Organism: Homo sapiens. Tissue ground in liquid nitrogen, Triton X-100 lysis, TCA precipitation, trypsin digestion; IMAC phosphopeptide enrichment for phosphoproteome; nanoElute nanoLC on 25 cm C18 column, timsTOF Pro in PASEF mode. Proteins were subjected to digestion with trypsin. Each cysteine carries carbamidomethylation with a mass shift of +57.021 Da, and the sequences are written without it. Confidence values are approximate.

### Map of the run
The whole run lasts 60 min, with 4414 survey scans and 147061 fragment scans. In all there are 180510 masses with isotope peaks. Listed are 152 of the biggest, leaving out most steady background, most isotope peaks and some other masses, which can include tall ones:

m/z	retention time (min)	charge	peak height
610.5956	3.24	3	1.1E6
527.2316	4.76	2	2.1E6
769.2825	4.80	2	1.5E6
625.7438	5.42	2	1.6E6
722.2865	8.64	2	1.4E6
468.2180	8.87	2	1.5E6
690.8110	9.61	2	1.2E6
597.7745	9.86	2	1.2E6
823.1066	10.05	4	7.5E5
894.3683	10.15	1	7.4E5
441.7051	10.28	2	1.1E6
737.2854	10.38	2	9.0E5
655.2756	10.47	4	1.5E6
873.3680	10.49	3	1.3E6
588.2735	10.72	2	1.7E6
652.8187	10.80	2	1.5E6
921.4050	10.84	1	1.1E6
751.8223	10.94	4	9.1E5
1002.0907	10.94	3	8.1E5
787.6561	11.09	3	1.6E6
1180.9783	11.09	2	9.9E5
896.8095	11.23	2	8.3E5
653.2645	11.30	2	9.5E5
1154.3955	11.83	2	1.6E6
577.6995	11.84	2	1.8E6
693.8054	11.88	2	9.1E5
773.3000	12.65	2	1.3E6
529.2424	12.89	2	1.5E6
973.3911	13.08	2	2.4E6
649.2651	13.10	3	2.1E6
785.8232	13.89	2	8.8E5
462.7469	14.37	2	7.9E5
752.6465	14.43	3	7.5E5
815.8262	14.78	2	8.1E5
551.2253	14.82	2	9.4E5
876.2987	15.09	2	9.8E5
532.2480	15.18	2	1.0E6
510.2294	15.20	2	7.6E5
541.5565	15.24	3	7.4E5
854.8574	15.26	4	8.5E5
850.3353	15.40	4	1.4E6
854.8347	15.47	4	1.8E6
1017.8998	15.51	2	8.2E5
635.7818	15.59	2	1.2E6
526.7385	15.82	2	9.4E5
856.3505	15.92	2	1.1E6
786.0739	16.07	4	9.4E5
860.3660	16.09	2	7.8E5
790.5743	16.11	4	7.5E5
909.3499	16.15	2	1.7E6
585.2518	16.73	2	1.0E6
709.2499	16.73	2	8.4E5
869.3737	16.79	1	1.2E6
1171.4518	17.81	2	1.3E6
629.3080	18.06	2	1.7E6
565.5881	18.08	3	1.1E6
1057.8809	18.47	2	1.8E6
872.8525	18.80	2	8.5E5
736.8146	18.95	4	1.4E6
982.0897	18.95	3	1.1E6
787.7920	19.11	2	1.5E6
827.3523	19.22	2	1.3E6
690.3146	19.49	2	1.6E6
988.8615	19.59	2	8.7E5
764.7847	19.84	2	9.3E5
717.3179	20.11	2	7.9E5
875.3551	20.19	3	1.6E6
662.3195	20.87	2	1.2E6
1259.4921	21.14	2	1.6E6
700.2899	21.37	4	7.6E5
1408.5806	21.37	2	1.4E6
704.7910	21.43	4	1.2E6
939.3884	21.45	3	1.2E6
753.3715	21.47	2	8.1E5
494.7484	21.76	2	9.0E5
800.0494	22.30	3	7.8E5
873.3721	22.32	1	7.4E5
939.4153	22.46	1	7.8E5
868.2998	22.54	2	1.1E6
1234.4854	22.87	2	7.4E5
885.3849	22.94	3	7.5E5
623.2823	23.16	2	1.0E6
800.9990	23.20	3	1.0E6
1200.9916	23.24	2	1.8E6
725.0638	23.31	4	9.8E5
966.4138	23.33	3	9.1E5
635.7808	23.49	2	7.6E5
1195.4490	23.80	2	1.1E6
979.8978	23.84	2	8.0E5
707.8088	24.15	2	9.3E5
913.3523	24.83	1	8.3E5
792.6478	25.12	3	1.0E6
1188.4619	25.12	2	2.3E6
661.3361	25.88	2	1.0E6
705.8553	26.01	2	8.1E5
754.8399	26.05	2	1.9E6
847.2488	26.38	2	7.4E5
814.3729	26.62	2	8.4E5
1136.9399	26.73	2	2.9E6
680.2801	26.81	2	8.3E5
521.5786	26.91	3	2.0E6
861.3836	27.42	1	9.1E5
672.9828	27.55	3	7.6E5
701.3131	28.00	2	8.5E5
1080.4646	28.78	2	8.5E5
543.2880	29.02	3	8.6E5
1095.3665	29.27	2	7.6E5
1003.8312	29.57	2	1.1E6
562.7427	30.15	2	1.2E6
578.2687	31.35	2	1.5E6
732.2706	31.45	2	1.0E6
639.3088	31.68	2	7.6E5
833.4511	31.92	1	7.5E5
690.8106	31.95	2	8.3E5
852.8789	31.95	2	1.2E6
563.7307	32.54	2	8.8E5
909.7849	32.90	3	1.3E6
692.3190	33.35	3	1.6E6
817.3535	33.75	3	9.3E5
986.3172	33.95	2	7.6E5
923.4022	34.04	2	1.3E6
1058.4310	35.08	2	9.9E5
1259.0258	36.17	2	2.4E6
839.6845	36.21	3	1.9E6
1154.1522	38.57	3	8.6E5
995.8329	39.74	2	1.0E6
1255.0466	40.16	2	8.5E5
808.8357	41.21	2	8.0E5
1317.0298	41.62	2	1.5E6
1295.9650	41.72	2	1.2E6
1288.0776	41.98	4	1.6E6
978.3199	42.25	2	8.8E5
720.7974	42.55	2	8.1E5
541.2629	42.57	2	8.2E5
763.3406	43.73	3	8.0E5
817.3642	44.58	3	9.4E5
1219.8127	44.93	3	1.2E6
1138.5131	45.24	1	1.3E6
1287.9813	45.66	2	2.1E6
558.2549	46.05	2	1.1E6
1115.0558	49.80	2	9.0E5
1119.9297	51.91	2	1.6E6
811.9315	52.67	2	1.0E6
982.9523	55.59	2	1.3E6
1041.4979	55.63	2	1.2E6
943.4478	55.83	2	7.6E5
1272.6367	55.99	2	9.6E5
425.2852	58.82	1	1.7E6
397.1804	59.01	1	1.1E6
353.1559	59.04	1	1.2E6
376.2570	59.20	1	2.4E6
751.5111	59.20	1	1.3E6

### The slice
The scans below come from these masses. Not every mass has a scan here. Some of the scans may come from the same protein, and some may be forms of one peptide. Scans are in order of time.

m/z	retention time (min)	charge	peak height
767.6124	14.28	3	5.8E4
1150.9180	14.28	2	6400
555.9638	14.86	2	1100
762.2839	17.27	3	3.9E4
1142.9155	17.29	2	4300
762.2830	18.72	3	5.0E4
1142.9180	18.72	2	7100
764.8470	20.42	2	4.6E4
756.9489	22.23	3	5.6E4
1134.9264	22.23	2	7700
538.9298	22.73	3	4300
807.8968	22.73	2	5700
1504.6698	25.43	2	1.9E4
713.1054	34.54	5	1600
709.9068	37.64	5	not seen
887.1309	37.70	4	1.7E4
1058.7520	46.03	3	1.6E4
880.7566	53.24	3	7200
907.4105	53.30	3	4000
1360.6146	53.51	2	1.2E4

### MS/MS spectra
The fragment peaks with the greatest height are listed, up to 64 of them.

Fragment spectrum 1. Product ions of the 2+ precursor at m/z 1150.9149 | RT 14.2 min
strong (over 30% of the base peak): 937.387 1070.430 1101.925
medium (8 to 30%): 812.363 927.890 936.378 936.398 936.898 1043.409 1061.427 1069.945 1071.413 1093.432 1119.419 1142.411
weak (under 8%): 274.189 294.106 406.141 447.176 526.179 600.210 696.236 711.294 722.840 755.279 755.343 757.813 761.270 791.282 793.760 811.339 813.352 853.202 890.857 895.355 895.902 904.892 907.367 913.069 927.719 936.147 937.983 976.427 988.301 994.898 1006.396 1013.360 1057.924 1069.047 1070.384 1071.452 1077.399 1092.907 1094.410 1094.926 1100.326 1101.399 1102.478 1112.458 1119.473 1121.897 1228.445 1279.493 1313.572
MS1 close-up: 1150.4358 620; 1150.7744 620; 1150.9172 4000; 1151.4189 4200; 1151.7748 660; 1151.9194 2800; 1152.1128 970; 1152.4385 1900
Candidates, best first:
1. M(ox)S(ph)DPNM(ox)EANSHYGHNDDVR: 85%
From: Platelet endothelial cell adhesion molecule (PECAM1, P16284)
Fragment assignments: 274.189 y_2, 755.343 y_6, 812.363 y_7, 927.890 y_16-NH3^2, 936.398 y_16^2, 936.898 y_16^2 isotope, 1077.399 y_18^2, 1101.925 prec-H3PO4^2, 1142.411 prec-NH3^2, 1228.445 b_11-H3PO4, 1313.572 y_11

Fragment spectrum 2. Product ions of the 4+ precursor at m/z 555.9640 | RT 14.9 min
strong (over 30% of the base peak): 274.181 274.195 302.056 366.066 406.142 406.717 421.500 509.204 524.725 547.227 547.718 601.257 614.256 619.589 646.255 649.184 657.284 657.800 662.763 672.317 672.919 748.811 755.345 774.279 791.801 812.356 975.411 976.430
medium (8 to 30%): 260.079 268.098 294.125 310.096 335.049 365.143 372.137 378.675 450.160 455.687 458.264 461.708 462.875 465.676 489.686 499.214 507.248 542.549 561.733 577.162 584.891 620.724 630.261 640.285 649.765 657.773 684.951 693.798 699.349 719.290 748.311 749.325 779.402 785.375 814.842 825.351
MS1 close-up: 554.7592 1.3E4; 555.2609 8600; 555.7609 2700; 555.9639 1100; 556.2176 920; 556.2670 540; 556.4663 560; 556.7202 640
Candidates, best first:
1. M(ox)SDPNM(ox)EANSHYGHNDDVR: 60%
From: Platelet endothelial cell adhesion molecule (PECAM1, P16284), if the peptide is right
Fragment assignments: 601.257 y_5-NH3, 657.284 y_11^2, 748.311 y_13-H2O^2, 748.811 y_13-NH3^2, 755.345 y_6, 812.356 y_7, 975.411 y_8

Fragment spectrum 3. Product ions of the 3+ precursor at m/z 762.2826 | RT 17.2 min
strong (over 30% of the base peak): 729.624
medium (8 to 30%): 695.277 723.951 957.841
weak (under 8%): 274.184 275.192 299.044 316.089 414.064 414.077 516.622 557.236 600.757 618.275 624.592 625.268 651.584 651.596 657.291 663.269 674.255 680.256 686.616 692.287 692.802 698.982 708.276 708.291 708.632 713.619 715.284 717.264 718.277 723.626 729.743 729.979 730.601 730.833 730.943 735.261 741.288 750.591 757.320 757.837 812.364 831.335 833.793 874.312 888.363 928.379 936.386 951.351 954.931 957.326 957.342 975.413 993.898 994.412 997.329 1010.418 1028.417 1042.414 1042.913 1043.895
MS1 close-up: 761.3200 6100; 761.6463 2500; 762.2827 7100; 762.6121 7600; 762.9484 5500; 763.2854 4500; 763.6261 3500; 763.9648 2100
Against scan 1, this peptide measures about 15.99 Da lighter. Recurring here: that scan's y_2, y_7 and y_16^2.
Candidates, best first:
1. MS(ph)DPNM(ox)EANSHYGHNDDVR: 99%
From: Platelet endothelial cell adhesion molecule (PECAM1, P16284)
Fragment assignments: 274.184 y_2, 299.044 b_2, 316.089 b_3-H3PO4, 414.077 b_3, 618.275 y_5, 624.592 y_16^3, 657.291 y_11^2, 692.802 y_12^2, 729.624 prec-H3PO4^3, 757.320 y_13^2, 812.364 y_7, 874.312 b_8-H3PO4, 936.386 y_16^2, 957.342 b_17-H3PO4^2, 975.413 y_8, 993.898 y_17^2, 997.329 b_17-H2O^2, 1028.417 y_18-H3PO4^2

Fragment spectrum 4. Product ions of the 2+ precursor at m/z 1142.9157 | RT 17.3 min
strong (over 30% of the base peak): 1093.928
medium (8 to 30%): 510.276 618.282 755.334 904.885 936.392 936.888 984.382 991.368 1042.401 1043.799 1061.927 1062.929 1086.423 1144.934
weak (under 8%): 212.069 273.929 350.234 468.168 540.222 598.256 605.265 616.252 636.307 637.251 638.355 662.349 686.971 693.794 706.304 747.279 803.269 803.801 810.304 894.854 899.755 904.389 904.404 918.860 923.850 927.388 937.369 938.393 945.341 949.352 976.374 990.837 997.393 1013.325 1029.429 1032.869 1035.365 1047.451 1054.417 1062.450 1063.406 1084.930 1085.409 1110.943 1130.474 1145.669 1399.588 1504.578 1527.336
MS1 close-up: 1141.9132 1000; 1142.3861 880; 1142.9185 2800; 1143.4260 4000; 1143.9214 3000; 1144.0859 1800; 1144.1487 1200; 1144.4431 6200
Candidates, best first:
1. MSDPNM(ox)EANS(ph)HYGHNDDVR: 60%
From: Platelet endothelial cell adhesion molecule (PECAM1, P16284), if the peptide is right
Fragment assignments: 618.282 y_5, 755.334 y_6, 803.269 b_7-H2O, 927.388 y_16-H3PO4^2, 976.374 y_16^2, 1093.928 prec-H3PO4^2

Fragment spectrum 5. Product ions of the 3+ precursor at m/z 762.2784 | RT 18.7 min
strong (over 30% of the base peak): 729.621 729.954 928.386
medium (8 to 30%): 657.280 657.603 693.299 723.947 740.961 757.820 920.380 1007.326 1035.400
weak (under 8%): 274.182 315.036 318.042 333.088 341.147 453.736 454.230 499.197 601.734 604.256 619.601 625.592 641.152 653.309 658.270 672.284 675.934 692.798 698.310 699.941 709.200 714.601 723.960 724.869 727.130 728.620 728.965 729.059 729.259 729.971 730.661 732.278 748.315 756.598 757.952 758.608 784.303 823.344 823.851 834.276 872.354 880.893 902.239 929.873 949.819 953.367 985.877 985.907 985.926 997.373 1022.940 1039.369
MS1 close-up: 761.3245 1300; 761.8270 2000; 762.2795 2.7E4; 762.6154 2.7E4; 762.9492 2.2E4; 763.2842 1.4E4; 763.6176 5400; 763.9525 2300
Same precursor as scan 3. A modification may sit on another residue here, which would move the fragments between the two sites. Recurring here: that scan's y_2, y_11^2 and y_12^2.
Candidates, best first:
1. M(ox)S(ph)DPNMEANSHYGHNDDVR: 85%
From: Platelet endothelial cell adhesion molecule (PECAM1, P16284)
Fragment assignments: 274.182 y_2, 315.036 b_2, 641.152 b_5, 657.280 y_11^2, 657.603 y_17^3, 692.798 y_12^2, 693.299 y_12^2 isotope, 729.621 prec-H3PO4^3, 729.954 prec-H3PO4^3 isotope, 748.315 y_13-H2O^2, 756.598 prec-NH3^3, 834.276 b_14^2, 928.386 y_16^2, 985.907 y_17^2

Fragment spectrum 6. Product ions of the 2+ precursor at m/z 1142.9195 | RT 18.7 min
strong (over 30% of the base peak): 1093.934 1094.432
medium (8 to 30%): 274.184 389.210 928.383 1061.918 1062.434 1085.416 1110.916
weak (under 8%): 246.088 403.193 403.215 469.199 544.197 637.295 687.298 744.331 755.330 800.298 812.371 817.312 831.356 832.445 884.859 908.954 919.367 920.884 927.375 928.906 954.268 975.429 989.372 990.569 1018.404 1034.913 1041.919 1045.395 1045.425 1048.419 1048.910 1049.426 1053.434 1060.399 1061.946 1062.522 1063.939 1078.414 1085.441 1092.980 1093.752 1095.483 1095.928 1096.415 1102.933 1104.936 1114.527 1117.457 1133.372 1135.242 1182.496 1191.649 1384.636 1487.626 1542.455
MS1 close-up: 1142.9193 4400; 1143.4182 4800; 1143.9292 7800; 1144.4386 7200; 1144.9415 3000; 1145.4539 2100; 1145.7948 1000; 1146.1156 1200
The same neutral mass as scan 3, at another charge. A modification may sit on another residue here, which would move the fragments between the two sites. Recurring here: that scan's y_2, y_7 and y_8.
Candidates, best first:
1. M(ox)S(ph)DPNMEANSHYGHNDDVR: 85%
From: Platelet endothelial cell adhesion molecule (PECAM1, P16284)
Fragment assignments: 274.184 y_2, 389.210 y_3, 755.330 y_6, 812.371 y_7, 919.367 y_16-H2O^2, 928.383 y_16^2, 954.268 b_8-H2O, 975.429 y_8, 1060.399 y_18-H2O^2, 1093.934 prec-H3PO4^2, 1094.432 prec-H3PO4^2 isotope, 1110.916 prec-CH4SO^2, 1182.496 y_10-NH3

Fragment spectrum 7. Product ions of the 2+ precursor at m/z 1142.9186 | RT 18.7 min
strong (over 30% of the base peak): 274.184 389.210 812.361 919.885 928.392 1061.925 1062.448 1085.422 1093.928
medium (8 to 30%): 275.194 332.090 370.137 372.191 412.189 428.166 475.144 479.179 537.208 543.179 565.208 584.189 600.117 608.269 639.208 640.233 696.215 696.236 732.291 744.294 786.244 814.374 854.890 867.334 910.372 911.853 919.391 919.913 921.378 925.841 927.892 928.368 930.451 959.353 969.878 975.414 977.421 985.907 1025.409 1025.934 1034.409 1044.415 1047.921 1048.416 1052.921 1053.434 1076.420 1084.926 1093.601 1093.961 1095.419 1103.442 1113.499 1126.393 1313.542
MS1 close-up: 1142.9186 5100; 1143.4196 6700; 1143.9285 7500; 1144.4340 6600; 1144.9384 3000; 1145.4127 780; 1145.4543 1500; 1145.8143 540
Same precursor as scan 6 and at about the same time. Shared peaks include scan 6's y_2, y_3, y_7, y_8 and y_16^2.
Candidates, best first:
1. M(ox)S(ph)DPNMEANSHYGHNDDVR: 90%
From: Platelet endothelial cell adhesion molecule (PECAM1, P16284)
Fragment assignments: 274.184 y_2, 332.090 b_3-H3PO4, 372.191 y_3-NH3, 389.210 y_3, 543.179 b_5-H3PO4, 812.361 y_7, 919.391 y_16-H2O^2, 919.885 y_16-NH3^2, 928.392 y_16^2, 975.414 y_8, 985.907 y_17^2, 1093.928 prec-H3PO4^2, 1313.542 y_11

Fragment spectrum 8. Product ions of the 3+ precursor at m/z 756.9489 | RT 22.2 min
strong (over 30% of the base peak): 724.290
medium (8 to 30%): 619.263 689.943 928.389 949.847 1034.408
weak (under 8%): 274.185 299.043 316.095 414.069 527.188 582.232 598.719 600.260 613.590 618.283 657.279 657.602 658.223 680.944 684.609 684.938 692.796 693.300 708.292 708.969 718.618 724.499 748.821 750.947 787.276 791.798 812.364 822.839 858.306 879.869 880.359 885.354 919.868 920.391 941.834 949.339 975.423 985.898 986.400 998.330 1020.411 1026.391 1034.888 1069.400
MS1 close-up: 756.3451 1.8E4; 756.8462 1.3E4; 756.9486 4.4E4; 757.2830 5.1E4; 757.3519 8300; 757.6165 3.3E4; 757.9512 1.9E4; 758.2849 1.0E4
Against scan 5, the neutral mass is about 15.99 Da lighter. Shared peaks include that scan's y_2, y_11^2, y_12^2, y_16^2, y_17^2 and y_17^3. Moved by the same mass: that scan's b_2 to 299.043.
Candidates, best first:
1. MS(ph)DPNMEANSHYGHNDDVR: 99%
From: Platelet endothelial cell adhesion molecule (PECAM1, P16284)
Fragment assignments: 274.185 y_2, 299.043 b_2, 316.095 b_3-H3PO4, 414.069 b_3, 527.188 b_5-H3PO4, 598.719 b_11-H3PO4^2, 600.260 y_10^2, 618.283 y_5, 619.263 y_16^3, 657.279 y_11^2, 657.602 y_17^3, 658.223 b_6-H3PO4, 692.796 y_12^2, 693.300 y_12^2 isotope, 724.290 prec-H3PO4^3, 748.821 y_13-NH3^2, 750.947 prec-H2O^3, 787.276 b_7-H3PO4, 812.364 y_7, 822.839 y_14^2, 858.306 b_8-H3PO4, 879.869 y_15^2, 919.868 y_16-NH3^2, 928.389 y_16^2, 949.339 b_17-H3PO4^2, 949.847 b_17-H3PO4^2 isotope, 975.423 y_8, 985.898 y_17^2, 998.330 b_17^2, 1020.411 y_18-H3PO4^2, 1069.400 y_18^2

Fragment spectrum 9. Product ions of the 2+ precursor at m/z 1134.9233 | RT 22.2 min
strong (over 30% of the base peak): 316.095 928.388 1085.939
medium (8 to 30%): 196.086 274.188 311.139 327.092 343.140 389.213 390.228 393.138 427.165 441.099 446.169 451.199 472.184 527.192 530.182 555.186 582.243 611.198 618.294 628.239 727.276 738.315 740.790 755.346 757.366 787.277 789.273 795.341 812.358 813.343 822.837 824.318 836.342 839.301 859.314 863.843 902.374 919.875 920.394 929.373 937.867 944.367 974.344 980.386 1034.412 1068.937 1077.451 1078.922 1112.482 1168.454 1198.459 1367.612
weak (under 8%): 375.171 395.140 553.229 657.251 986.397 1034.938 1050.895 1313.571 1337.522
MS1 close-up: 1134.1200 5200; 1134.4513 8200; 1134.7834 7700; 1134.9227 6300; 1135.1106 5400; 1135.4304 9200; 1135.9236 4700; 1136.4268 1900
The same neutral mass as scan 8, in a different charge state and at about the same time. Shared peaks include scan 8's y_2, y_5, y_7, y_14^2 and y_16^2.
Candidates, best first:
1. MS(ph)DPNMEANSHYGHNDDVR: 99%
From: Platelet endothelial cell adhesion molecule (PECAM1, P16284)
Fragment assignments: 274.188 y_2, 316.095 b_3-H3PO4, 343.140 int. PNM, 389.213 y_3, 446.169 int. NMEA, 472.184 int. PNME, 527.192 b_5-H3PO4, 618.294 y_5, 738.315 y_6-NH3, 755.346 y_6, 787.277 b_7-H3PO4, 795.341 y_7-NH3, 812.358 y_7, 822.837 y_14^2, 919.875 y_16-NH3^2, 928.388 y_16^2, 1085.939 prec-H3PO4^2, 1112.482 y_9, 1313.571 y_11

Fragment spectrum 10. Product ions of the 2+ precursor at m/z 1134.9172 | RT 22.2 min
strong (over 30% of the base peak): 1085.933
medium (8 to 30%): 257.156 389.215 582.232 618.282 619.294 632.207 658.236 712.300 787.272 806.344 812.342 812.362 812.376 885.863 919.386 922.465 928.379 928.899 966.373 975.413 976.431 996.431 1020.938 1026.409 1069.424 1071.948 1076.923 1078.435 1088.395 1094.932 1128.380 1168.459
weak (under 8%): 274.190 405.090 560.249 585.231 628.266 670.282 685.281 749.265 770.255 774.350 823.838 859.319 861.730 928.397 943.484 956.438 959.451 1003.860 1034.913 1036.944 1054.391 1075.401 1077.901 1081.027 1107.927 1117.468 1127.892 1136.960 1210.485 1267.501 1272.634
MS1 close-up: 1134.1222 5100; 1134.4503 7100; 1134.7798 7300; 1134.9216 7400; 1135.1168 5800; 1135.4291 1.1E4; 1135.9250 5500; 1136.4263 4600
Same neutral mass as scan 8, in a different charge state and at about the same time. Recurring here: that scan's y_2, y_5, y_7, y_8, y_16^2 and y_18^2.
Candidates, best first:
1. MS(ph)DPNMEANSHYGHNDDVR: 80%
2. MSDPNMEANS(ph)HYGHNDDVR: 15%
Localization is not certain.
From: Platelet endothelial cell adhesion molecule (PECAM1, P16284)
Fragment assignments (top candidate): 257.156 y_2-NH3, 274.190 y_2, 389.215 y_3, 618.282 y_5, 658.236 b_6-H3PO4, 787.272 b_7-H3PO4, 812.362 y_7, 919.386 y_16-H2O^2, 928.397 y_16^2, 928.899 y_16^2 isotope, 975.413 y_8, 1069.424 y_18^2, 1085.933 prec-H3PO4^2

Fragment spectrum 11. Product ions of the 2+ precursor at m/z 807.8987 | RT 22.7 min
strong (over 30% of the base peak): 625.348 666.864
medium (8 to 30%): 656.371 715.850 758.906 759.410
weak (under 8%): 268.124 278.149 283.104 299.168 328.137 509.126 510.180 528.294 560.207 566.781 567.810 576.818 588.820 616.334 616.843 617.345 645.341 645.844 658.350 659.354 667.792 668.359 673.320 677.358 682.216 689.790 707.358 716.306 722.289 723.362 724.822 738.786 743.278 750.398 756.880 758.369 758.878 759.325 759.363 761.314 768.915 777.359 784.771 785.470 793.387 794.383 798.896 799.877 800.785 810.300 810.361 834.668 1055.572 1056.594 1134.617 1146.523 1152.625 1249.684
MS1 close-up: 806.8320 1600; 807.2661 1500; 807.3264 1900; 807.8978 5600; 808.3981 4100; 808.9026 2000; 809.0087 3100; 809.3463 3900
Candidates, best first:
1. SPT(ph)PPPSSKPSSIPR: 90%
From: Transcription factor SPT20 homolog (SUPT20H, Q8NEM7)
Fragment assignments: 268.124 b_3-H3PO4, 528.294 y_10^2, 560.207 b_5, 566.781 b_12-H3PO4^2, 567.810 y_11-H2O^2, 576.818 y_11^2, 616.334 y_12-H2O^2, 616.843 y_12-NH3^2, 617.345 y_12-NH3^2 isotope, 625.348 y_12^2, 656.371 y_6, 666.864 y_13-H3PO4^2, 715.850 y_13^2, 758.906 prec-H3PO4^2, 759.410 prec-H3PO4^2 isotope, 798.896 prec-H2O^2, 1055.572 y_10, 1134.617 y_11-H2O, 1152.625 y_11, 1249.684 y_12

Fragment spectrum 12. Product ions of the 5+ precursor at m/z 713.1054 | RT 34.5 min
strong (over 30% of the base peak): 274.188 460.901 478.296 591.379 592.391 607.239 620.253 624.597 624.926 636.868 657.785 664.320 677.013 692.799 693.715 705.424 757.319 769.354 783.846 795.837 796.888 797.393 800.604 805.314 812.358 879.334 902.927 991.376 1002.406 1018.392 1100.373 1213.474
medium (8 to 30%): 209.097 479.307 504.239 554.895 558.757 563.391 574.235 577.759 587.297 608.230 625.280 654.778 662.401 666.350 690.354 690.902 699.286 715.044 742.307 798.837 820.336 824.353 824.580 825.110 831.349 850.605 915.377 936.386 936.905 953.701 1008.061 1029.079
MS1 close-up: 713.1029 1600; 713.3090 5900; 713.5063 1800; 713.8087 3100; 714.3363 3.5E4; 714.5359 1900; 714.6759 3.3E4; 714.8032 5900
Relative to scan 1, the neutral mass is about 1260.68 Da heavier. The peaks in common include that scan's y_2, y_7 and y_16^2.
Candidates, best first:
1. PAVPLLNS(ph)NNEKMSDPNM(ox)EANSHYGHNDDVR: 55%
2. PAVPLLNSNNEKMS(ph)DPNM(ox)EANSHYGHNDDVR: 30%
Localization is not certain.
From: Platelet endothelial cell adhesion molecule (PECAM1, P16284)
Fragment assignments (top candidate): 274.188 y_2, 478.296 b_5, 504.239 y_4, 563.391 a_6, 591.379 b_6, 624.597 y_16^3, 624.926 y_16^3 isotope, 692.799 y_12^2, 705.424 b_7, 757.319 y_13^2, 796.888 b_15-H3PO4^2, 797.393 b_15-H3PO4^2 isotope, 812.358 y_7, 879.334 y_15-NH3^2, 936.386 y_16^2

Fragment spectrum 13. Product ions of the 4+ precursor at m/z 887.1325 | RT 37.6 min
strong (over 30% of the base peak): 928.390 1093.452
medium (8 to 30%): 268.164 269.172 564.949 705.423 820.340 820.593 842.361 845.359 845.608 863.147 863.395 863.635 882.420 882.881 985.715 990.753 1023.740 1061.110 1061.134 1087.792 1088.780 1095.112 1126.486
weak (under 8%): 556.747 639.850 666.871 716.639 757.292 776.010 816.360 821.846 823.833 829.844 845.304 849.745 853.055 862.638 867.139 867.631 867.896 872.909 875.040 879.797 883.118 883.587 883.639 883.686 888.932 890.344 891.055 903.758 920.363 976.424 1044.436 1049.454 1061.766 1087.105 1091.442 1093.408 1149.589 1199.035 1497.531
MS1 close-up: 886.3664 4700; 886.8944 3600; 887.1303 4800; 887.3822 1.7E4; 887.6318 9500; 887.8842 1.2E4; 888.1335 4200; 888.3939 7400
Candidates, best first:
1. PAVPLLNSNNEKMS(ph)DPNMEANSHYGHNDDVR: 50%
2. PAVPLLNS(ph)NNEKMSDPNMEANSHYGHNDDVR: 10%
Localization is not certain.
From: Platelet endothelial cell adhesion molecule (PECAM1, P16284), if the peptide is right
Fragment assignments (top candidate): 268.164 b_3, 556.747 y_9^2, 705.423 b_7, 820.340 y_28^4, 820.593 y_28^4 isotope, 862.638 prec-H3PO4^4, 882.881 prec-NH3^4, 928.390 y_16^2, 985.715 y_25^3, 1061.110 y_27^3, 1091.442 b_29^3, 1093.452 y_28^3, 1126.486 y_29^3, 1149.589 b_11

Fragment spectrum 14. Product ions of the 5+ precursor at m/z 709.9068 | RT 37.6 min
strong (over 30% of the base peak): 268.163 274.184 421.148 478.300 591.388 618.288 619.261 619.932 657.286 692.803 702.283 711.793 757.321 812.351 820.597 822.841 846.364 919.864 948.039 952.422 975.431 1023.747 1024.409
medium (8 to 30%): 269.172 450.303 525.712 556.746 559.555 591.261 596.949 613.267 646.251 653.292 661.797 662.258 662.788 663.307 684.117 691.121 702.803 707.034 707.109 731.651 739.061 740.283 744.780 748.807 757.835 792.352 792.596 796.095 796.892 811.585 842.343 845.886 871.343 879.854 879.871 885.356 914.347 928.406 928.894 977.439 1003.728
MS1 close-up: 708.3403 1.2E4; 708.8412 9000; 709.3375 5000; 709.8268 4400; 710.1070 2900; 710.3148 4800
Relative to scan 9, the neutral mass is about 1276.67 Da heavier. Recurring here: scan 9's y_2, y_5, y_7, y_14^2 and y_16^2.
Candidates, best first:
1. PAVPLLNS(ph)NNEKMSDPNMEANSHYGHNDDVR: 70%
2. PAVPLLNSNNEKMS(ph)DPNMEANSHYGHNDDVR: 20%
Localization is not certain.
From: Platelet endothelial cell adhesion molecule (PECAM1, P16284)
Fragment assignments (top candidate): 268.163 b_3, 274.184 y_2, 478.300 b_5, 556.746 y_9^2, 591.261 y_10-H2O^2, 591.388 b_6, 618.288 y_5, 619.261 y_16^3, 657.286 y_11^2, 692.803 y_12^2, 748.807 y_13-NH3^2, 757.321 y_13^2, 796.892 b_15-H3PO4^2, 812.351 y_7, 822.841 y_14^2, 845.886 b_15^2, 871.343 y_15-NH3^2, 879.871 y_15^2, 919.864 y_16-NH3^2, 928.406 y_16^2, 975.431 y_8

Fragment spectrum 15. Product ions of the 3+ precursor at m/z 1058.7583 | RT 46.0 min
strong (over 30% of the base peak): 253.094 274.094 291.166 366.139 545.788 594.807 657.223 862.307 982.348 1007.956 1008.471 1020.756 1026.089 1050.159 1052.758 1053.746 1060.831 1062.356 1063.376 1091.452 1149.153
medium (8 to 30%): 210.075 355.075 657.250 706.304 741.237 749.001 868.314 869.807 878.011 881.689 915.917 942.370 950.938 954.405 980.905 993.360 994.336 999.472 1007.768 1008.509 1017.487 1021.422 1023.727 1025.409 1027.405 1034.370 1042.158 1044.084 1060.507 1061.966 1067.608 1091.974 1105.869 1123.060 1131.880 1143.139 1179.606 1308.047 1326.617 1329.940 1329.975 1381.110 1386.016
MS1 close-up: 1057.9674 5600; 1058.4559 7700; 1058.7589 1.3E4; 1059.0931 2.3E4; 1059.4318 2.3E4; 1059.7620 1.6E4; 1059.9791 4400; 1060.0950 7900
Candidates, best first:
1. ADEESDSQMS(ph)PSHSSTDDHSNWFIIGSK: 85%
From: Transcription factor SPT20 homolog (SUPT20H, Q8NEM7)
Fragment assignments: 291.166 y_3, 594.807 y_10^2, 741.237 b_13^2, 862.307 b_8, 869.807 b_16-H2O^2, 915.917 y_16^2, 950.938 y_17-NH3^2, 993.360 b_9, 999.472 y_18-NH3^2, 1007.956 y_18^2, 1026.089 prec-H3PO4^3, 1052.758 prec-H2O^3, 1062.356 b_19^2, 1091.452 y_19^2, 1105.869 b_20^2, 1381.110 y_25-H3PO4^2, 1386.016 b_24^2

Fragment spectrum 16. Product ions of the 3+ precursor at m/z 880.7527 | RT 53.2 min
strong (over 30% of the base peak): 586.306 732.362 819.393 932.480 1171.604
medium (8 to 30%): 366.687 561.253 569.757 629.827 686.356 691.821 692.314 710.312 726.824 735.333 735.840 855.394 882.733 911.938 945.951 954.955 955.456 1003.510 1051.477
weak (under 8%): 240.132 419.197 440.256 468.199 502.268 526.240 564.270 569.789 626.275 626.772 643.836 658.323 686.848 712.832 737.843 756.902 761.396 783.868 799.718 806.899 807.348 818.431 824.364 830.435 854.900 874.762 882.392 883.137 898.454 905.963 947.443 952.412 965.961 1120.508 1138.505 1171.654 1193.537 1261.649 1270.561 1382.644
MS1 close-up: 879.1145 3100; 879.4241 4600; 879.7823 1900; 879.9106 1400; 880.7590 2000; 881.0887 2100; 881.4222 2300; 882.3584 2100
Candidates, best first:
1. KSS(ph)VDLNQVSMLSPAALSPASSSQR: 50%
2. KS(ph)SVDLNQVSMLSPAALSPASSSQR: 50%
Localization is not certain.
From: Transcription factor SPT20 homolog (SUPT20H, Q8NEM7)
Fragment assignments (top candidate): 240.132 int. PAA, 366.687 y_7^2, 419.197 int. SMLS, 468.199 b_8-NH3^2, 502.268 y_10^2, 526.240 b_9^2, 561.253 b_10-NH3^2, 564.270 y_5, 569.757 b_10^2, 586.306 y_12^2, 626.275 b_11-H2O^2, 626.772 b_11-NH3^2, 629.827 y_13^2, 686.356 y_14^2, 691.821 b_12^2, 692.314 b_6-H2O, 710.312 b_6, 726.824 b_13-NH3^2, 732.362 y_7, 735.333 b_13^2, 735.840 b_13^2 isotope, 783.868 b_14^2, 819.393 y_8, 824.364 b_7, 854.900 b_16^2, 874.762 prec-H2O^3, 905.963 b_18-H3PO4^2, 932.480 y_9, 945.951 b_18-H2O^2, 952.412 b_8, 954.955 b_18^2, 955.456 b_18^2 isotope, 1003.510 y_10, 1051.477 b_9, 1120.508 b_10-H2O, 1138.505 b_10, 1171.604 y_12, 1382.644 b_12

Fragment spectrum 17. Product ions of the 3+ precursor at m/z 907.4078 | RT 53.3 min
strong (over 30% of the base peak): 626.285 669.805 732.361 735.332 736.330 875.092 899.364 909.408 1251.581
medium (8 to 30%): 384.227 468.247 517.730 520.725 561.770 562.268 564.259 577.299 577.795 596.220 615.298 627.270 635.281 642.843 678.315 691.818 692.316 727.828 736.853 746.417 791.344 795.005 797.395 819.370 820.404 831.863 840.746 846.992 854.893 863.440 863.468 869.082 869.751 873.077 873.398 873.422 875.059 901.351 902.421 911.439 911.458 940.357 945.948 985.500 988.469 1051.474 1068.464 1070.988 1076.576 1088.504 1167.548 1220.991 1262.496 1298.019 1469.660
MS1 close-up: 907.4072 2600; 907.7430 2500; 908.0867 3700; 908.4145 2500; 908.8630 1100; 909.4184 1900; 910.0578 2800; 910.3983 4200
Candidates, best first:
1. KS(ph)SVDLNQVSMLSPAALS(ph)PASSSQR: 40%
2. KSS(ph)VDLNQVSMLSPAALS(ph)PASSSQR: 40%
3. KSSVDLNQVS(ph)MLSPAALS(ph)PASSSQR: 10%
Localization is not certain.
From: Transcription factor SPT20 homolog (SUPT20H, Q8NEM7)
Fragment assignments (top candidate): 384.227 b_4-H3PO4, 517.730 b_9-NH3^2, 564.259 y_5, 577.299 y_12-H3PO4^2, 626.285 y_12^2, 635.281 b_11^2, 642.843 b_12-H3PO4^2, 669.805 y_13^2, 691.818 b_12^2, 692.316 b_12^2 isotope, 732.361 y_7, 735.332 b_13^2, 819.370 b_15^2, 854.893 b_16^2, 899.364 y_8, 902.421 b_17-H2O^2, 911.439 b_17^2, 945.948 b_18-H3PO4^2, 985.500 y_10-H3PO4, 1051.474 b_9, 1251.581 y_12, 1469.660 b_13

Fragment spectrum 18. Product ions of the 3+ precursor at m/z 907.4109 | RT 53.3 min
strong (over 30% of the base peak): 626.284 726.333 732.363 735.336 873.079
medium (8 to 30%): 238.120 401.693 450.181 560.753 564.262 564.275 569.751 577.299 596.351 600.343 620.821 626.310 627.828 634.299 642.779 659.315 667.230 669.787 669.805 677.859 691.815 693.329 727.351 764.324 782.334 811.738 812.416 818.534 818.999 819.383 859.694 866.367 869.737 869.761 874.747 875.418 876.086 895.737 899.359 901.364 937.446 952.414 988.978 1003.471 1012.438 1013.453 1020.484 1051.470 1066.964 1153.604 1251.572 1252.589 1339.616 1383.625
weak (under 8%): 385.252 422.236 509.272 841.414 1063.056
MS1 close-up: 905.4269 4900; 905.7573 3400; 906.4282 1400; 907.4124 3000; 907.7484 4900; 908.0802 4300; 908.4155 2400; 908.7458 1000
Candidates, best first:
1. KS(ph)SVDLNQVSMLSPAALS(ph)PASSSQR: 40%
2. KSS(ph)VDLNQVSMLSPAALS(ph)PASSSQR: 40%
3. KSSVDLNQVS(ph)MLSPAALS(ph)PASSSQR: 5%
Localization is not certain.
From: Transcription factor SPT20 homolog (SUPT20H, Q8NEM7)
Fragment assignments (top candidate): 450.181 y_8^2, 560.753 b_10-H2O^2, 564.275 y_5, 569.751 b_10^2, 577.299 y_12-H3PO4^2, 620.821 y_13-H3PO4^2, 626.284 y_12^2, 669.805 y_13^2, 691.815 b_12^2, 726.333 b_13-H2O^2, 732.363 y_7, 735.336 b_13^2, 819.383 b_15^2, 874.747 prec-H3PO4^3, 899.359 y_8, 952.414 b_8, 1012.438 y_9, 1051.470 b_9, 1153.604 y_12-H3PO4, 1251.572 y_12

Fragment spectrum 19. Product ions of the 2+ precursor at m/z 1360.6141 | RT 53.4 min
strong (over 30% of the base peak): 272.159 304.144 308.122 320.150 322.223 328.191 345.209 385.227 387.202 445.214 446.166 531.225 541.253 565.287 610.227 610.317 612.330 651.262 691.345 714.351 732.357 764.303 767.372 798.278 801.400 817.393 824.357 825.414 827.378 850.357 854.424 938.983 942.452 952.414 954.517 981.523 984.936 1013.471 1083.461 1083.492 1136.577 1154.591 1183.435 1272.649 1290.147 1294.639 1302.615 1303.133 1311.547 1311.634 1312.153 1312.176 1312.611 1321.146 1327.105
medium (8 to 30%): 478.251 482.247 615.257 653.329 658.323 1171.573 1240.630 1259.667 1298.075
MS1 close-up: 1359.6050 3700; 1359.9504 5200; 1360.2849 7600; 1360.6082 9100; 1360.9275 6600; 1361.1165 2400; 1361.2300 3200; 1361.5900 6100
Candidates, best first:
1. KS(ph)SVDLNQVSMLSPAALS(ph)PASSSQR: 25%
2. KS(ph)SVDLNQVSMLS(ph)PAALSPASSSQR: 20%
3. KSS(ph)VDLNQVSMLSPAALS(ph)PASSSQR: 20%
4. KSS(ph)VDLNQVSMLS(ph)PAALSPASSSQR: 15%
Localization is not certain.
From: Transcription factor SPT20 homolog (SUPT20H, Q8NEM7)
Fragment assignments (top candidate): 612.330 b_6-H3PO4, 714.351 y_7-H2O, 732.357 y_7, 801.400 y_8-H3PO4, 824.357 b_7, 854.424 b_8-H3PO4, 952.414 b_8, 1083.492 y_10, 1171.573 b_11-H3PO4, 1240.630 y_13-H3PO4, 1311.634 prec-H3PO4^2

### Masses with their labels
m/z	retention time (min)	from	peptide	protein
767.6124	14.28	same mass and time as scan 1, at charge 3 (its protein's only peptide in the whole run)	M(ox)S(ph)DPNM(ox)EANSHYGHNDDVR	PECAM1 (rests on one peptide)
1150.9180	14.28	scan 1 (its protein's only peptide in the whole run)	M(ox)S(ph)DPNM(ox)EANSHYGHNDDVR	PECAM1 (rests on one peptide)
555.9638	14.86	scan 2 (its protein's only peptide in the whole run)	M(ox)SDPNM(ox)EANSHYGHNDDVR (uncertain)	PECAM1, if the peptide is right (rests on one peptide)
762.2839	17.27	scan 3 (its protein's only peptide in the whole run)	MS(ph)DPNM(ox)EANSHYGHNDDVR	PECAM1 (rests on one peptide)
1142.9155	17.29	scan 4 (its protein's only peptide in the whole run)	MSDPNM(ox)EANS(ph)HYGHNDDVR (uncertain)	PECAM1, if the peptide is right (rests on one peptide)
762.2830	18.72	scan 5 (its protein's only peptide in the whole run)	M(ox)S(ph)DPNMEANSHYGHNDDVR	PECAM1 (rests on one peptide)
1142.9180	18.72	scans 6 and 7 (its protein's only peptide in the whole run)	M(ox)S(ph)DPNMEANSHYGHNDDVR	PECAM1 (rests on one peptide)
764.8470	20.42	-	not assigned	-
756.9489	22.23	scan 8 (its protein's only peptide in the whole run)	MS(ph)DPNMEANSHYGHNDDVR	PECAM1 (rests on one peptide)
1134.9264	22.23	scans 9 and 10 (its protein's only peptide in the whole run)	MS(ph)DPNMEANSHYGHNDDVR	PECAM1 (rests on one peptide)
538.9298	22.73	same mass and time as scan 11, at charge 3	SPT(ph)PPPSSKPSSIPR	SUPT20H
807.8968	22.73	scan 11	SPT(ph)PPPSSKPSSIPR	SUPT20H
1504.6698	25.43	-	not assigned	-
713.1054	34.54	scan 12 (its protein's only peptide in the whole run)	PAVPLLNS(ph)NNEKMSDPNM(ox)EANSHYGHNDDVR (site uncertain)	PECAM1 (rests on one peptide)
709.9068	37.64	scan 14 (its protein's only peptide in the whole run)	PAVPLLNS(ph)NNEKMSDPNMEANSHYGHNDDVR (site uncertain)	PECAM1 (rests on one peptide)
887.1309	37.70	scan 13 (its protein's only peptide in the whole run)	PAVPLLNSNNEKMS(ph)DPNMEANSHYGHNDDVR (uncertain)	PECAM1, if the peptide is right (rests on one peptide)
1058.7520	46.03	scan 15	ADEESDSQMS(ph)PSHSSTDDHSNWFIIGSK	SUPT20H
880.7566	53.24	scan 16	KSS(ph)VDLNQVSMLSPAALSPASSSQR (site uncertain)	SUPT20H
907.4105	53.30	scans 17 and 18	KS(ph)SVDLNQVSMLSPAALS(ph)PASSSQR (site uncertain)	SUPT20H
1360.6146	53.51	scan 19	KS(ph)SVDLNQVSMLSPAALS(ph)PASSSQR (site uncertain)	SUPT20H

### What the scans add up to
- Scans 1, 3, 5, 6, 7, 8, 9, 10, 12 and 14: 2 peptides of Platelet endothelial cell adhesion molecule (PECAM1, P16284). These scans cover residues 640-670 of its 738 residues. Scans 2, 4 and 13 may belong here too.
- Scans 11, 15, 16, 17, 18 and 19: 3 peptides of Transcription factor SPT20 homolog (SUPT20H, Q8NEM7). These scans cover residues 372-399 and 492-531 of its 779 residues.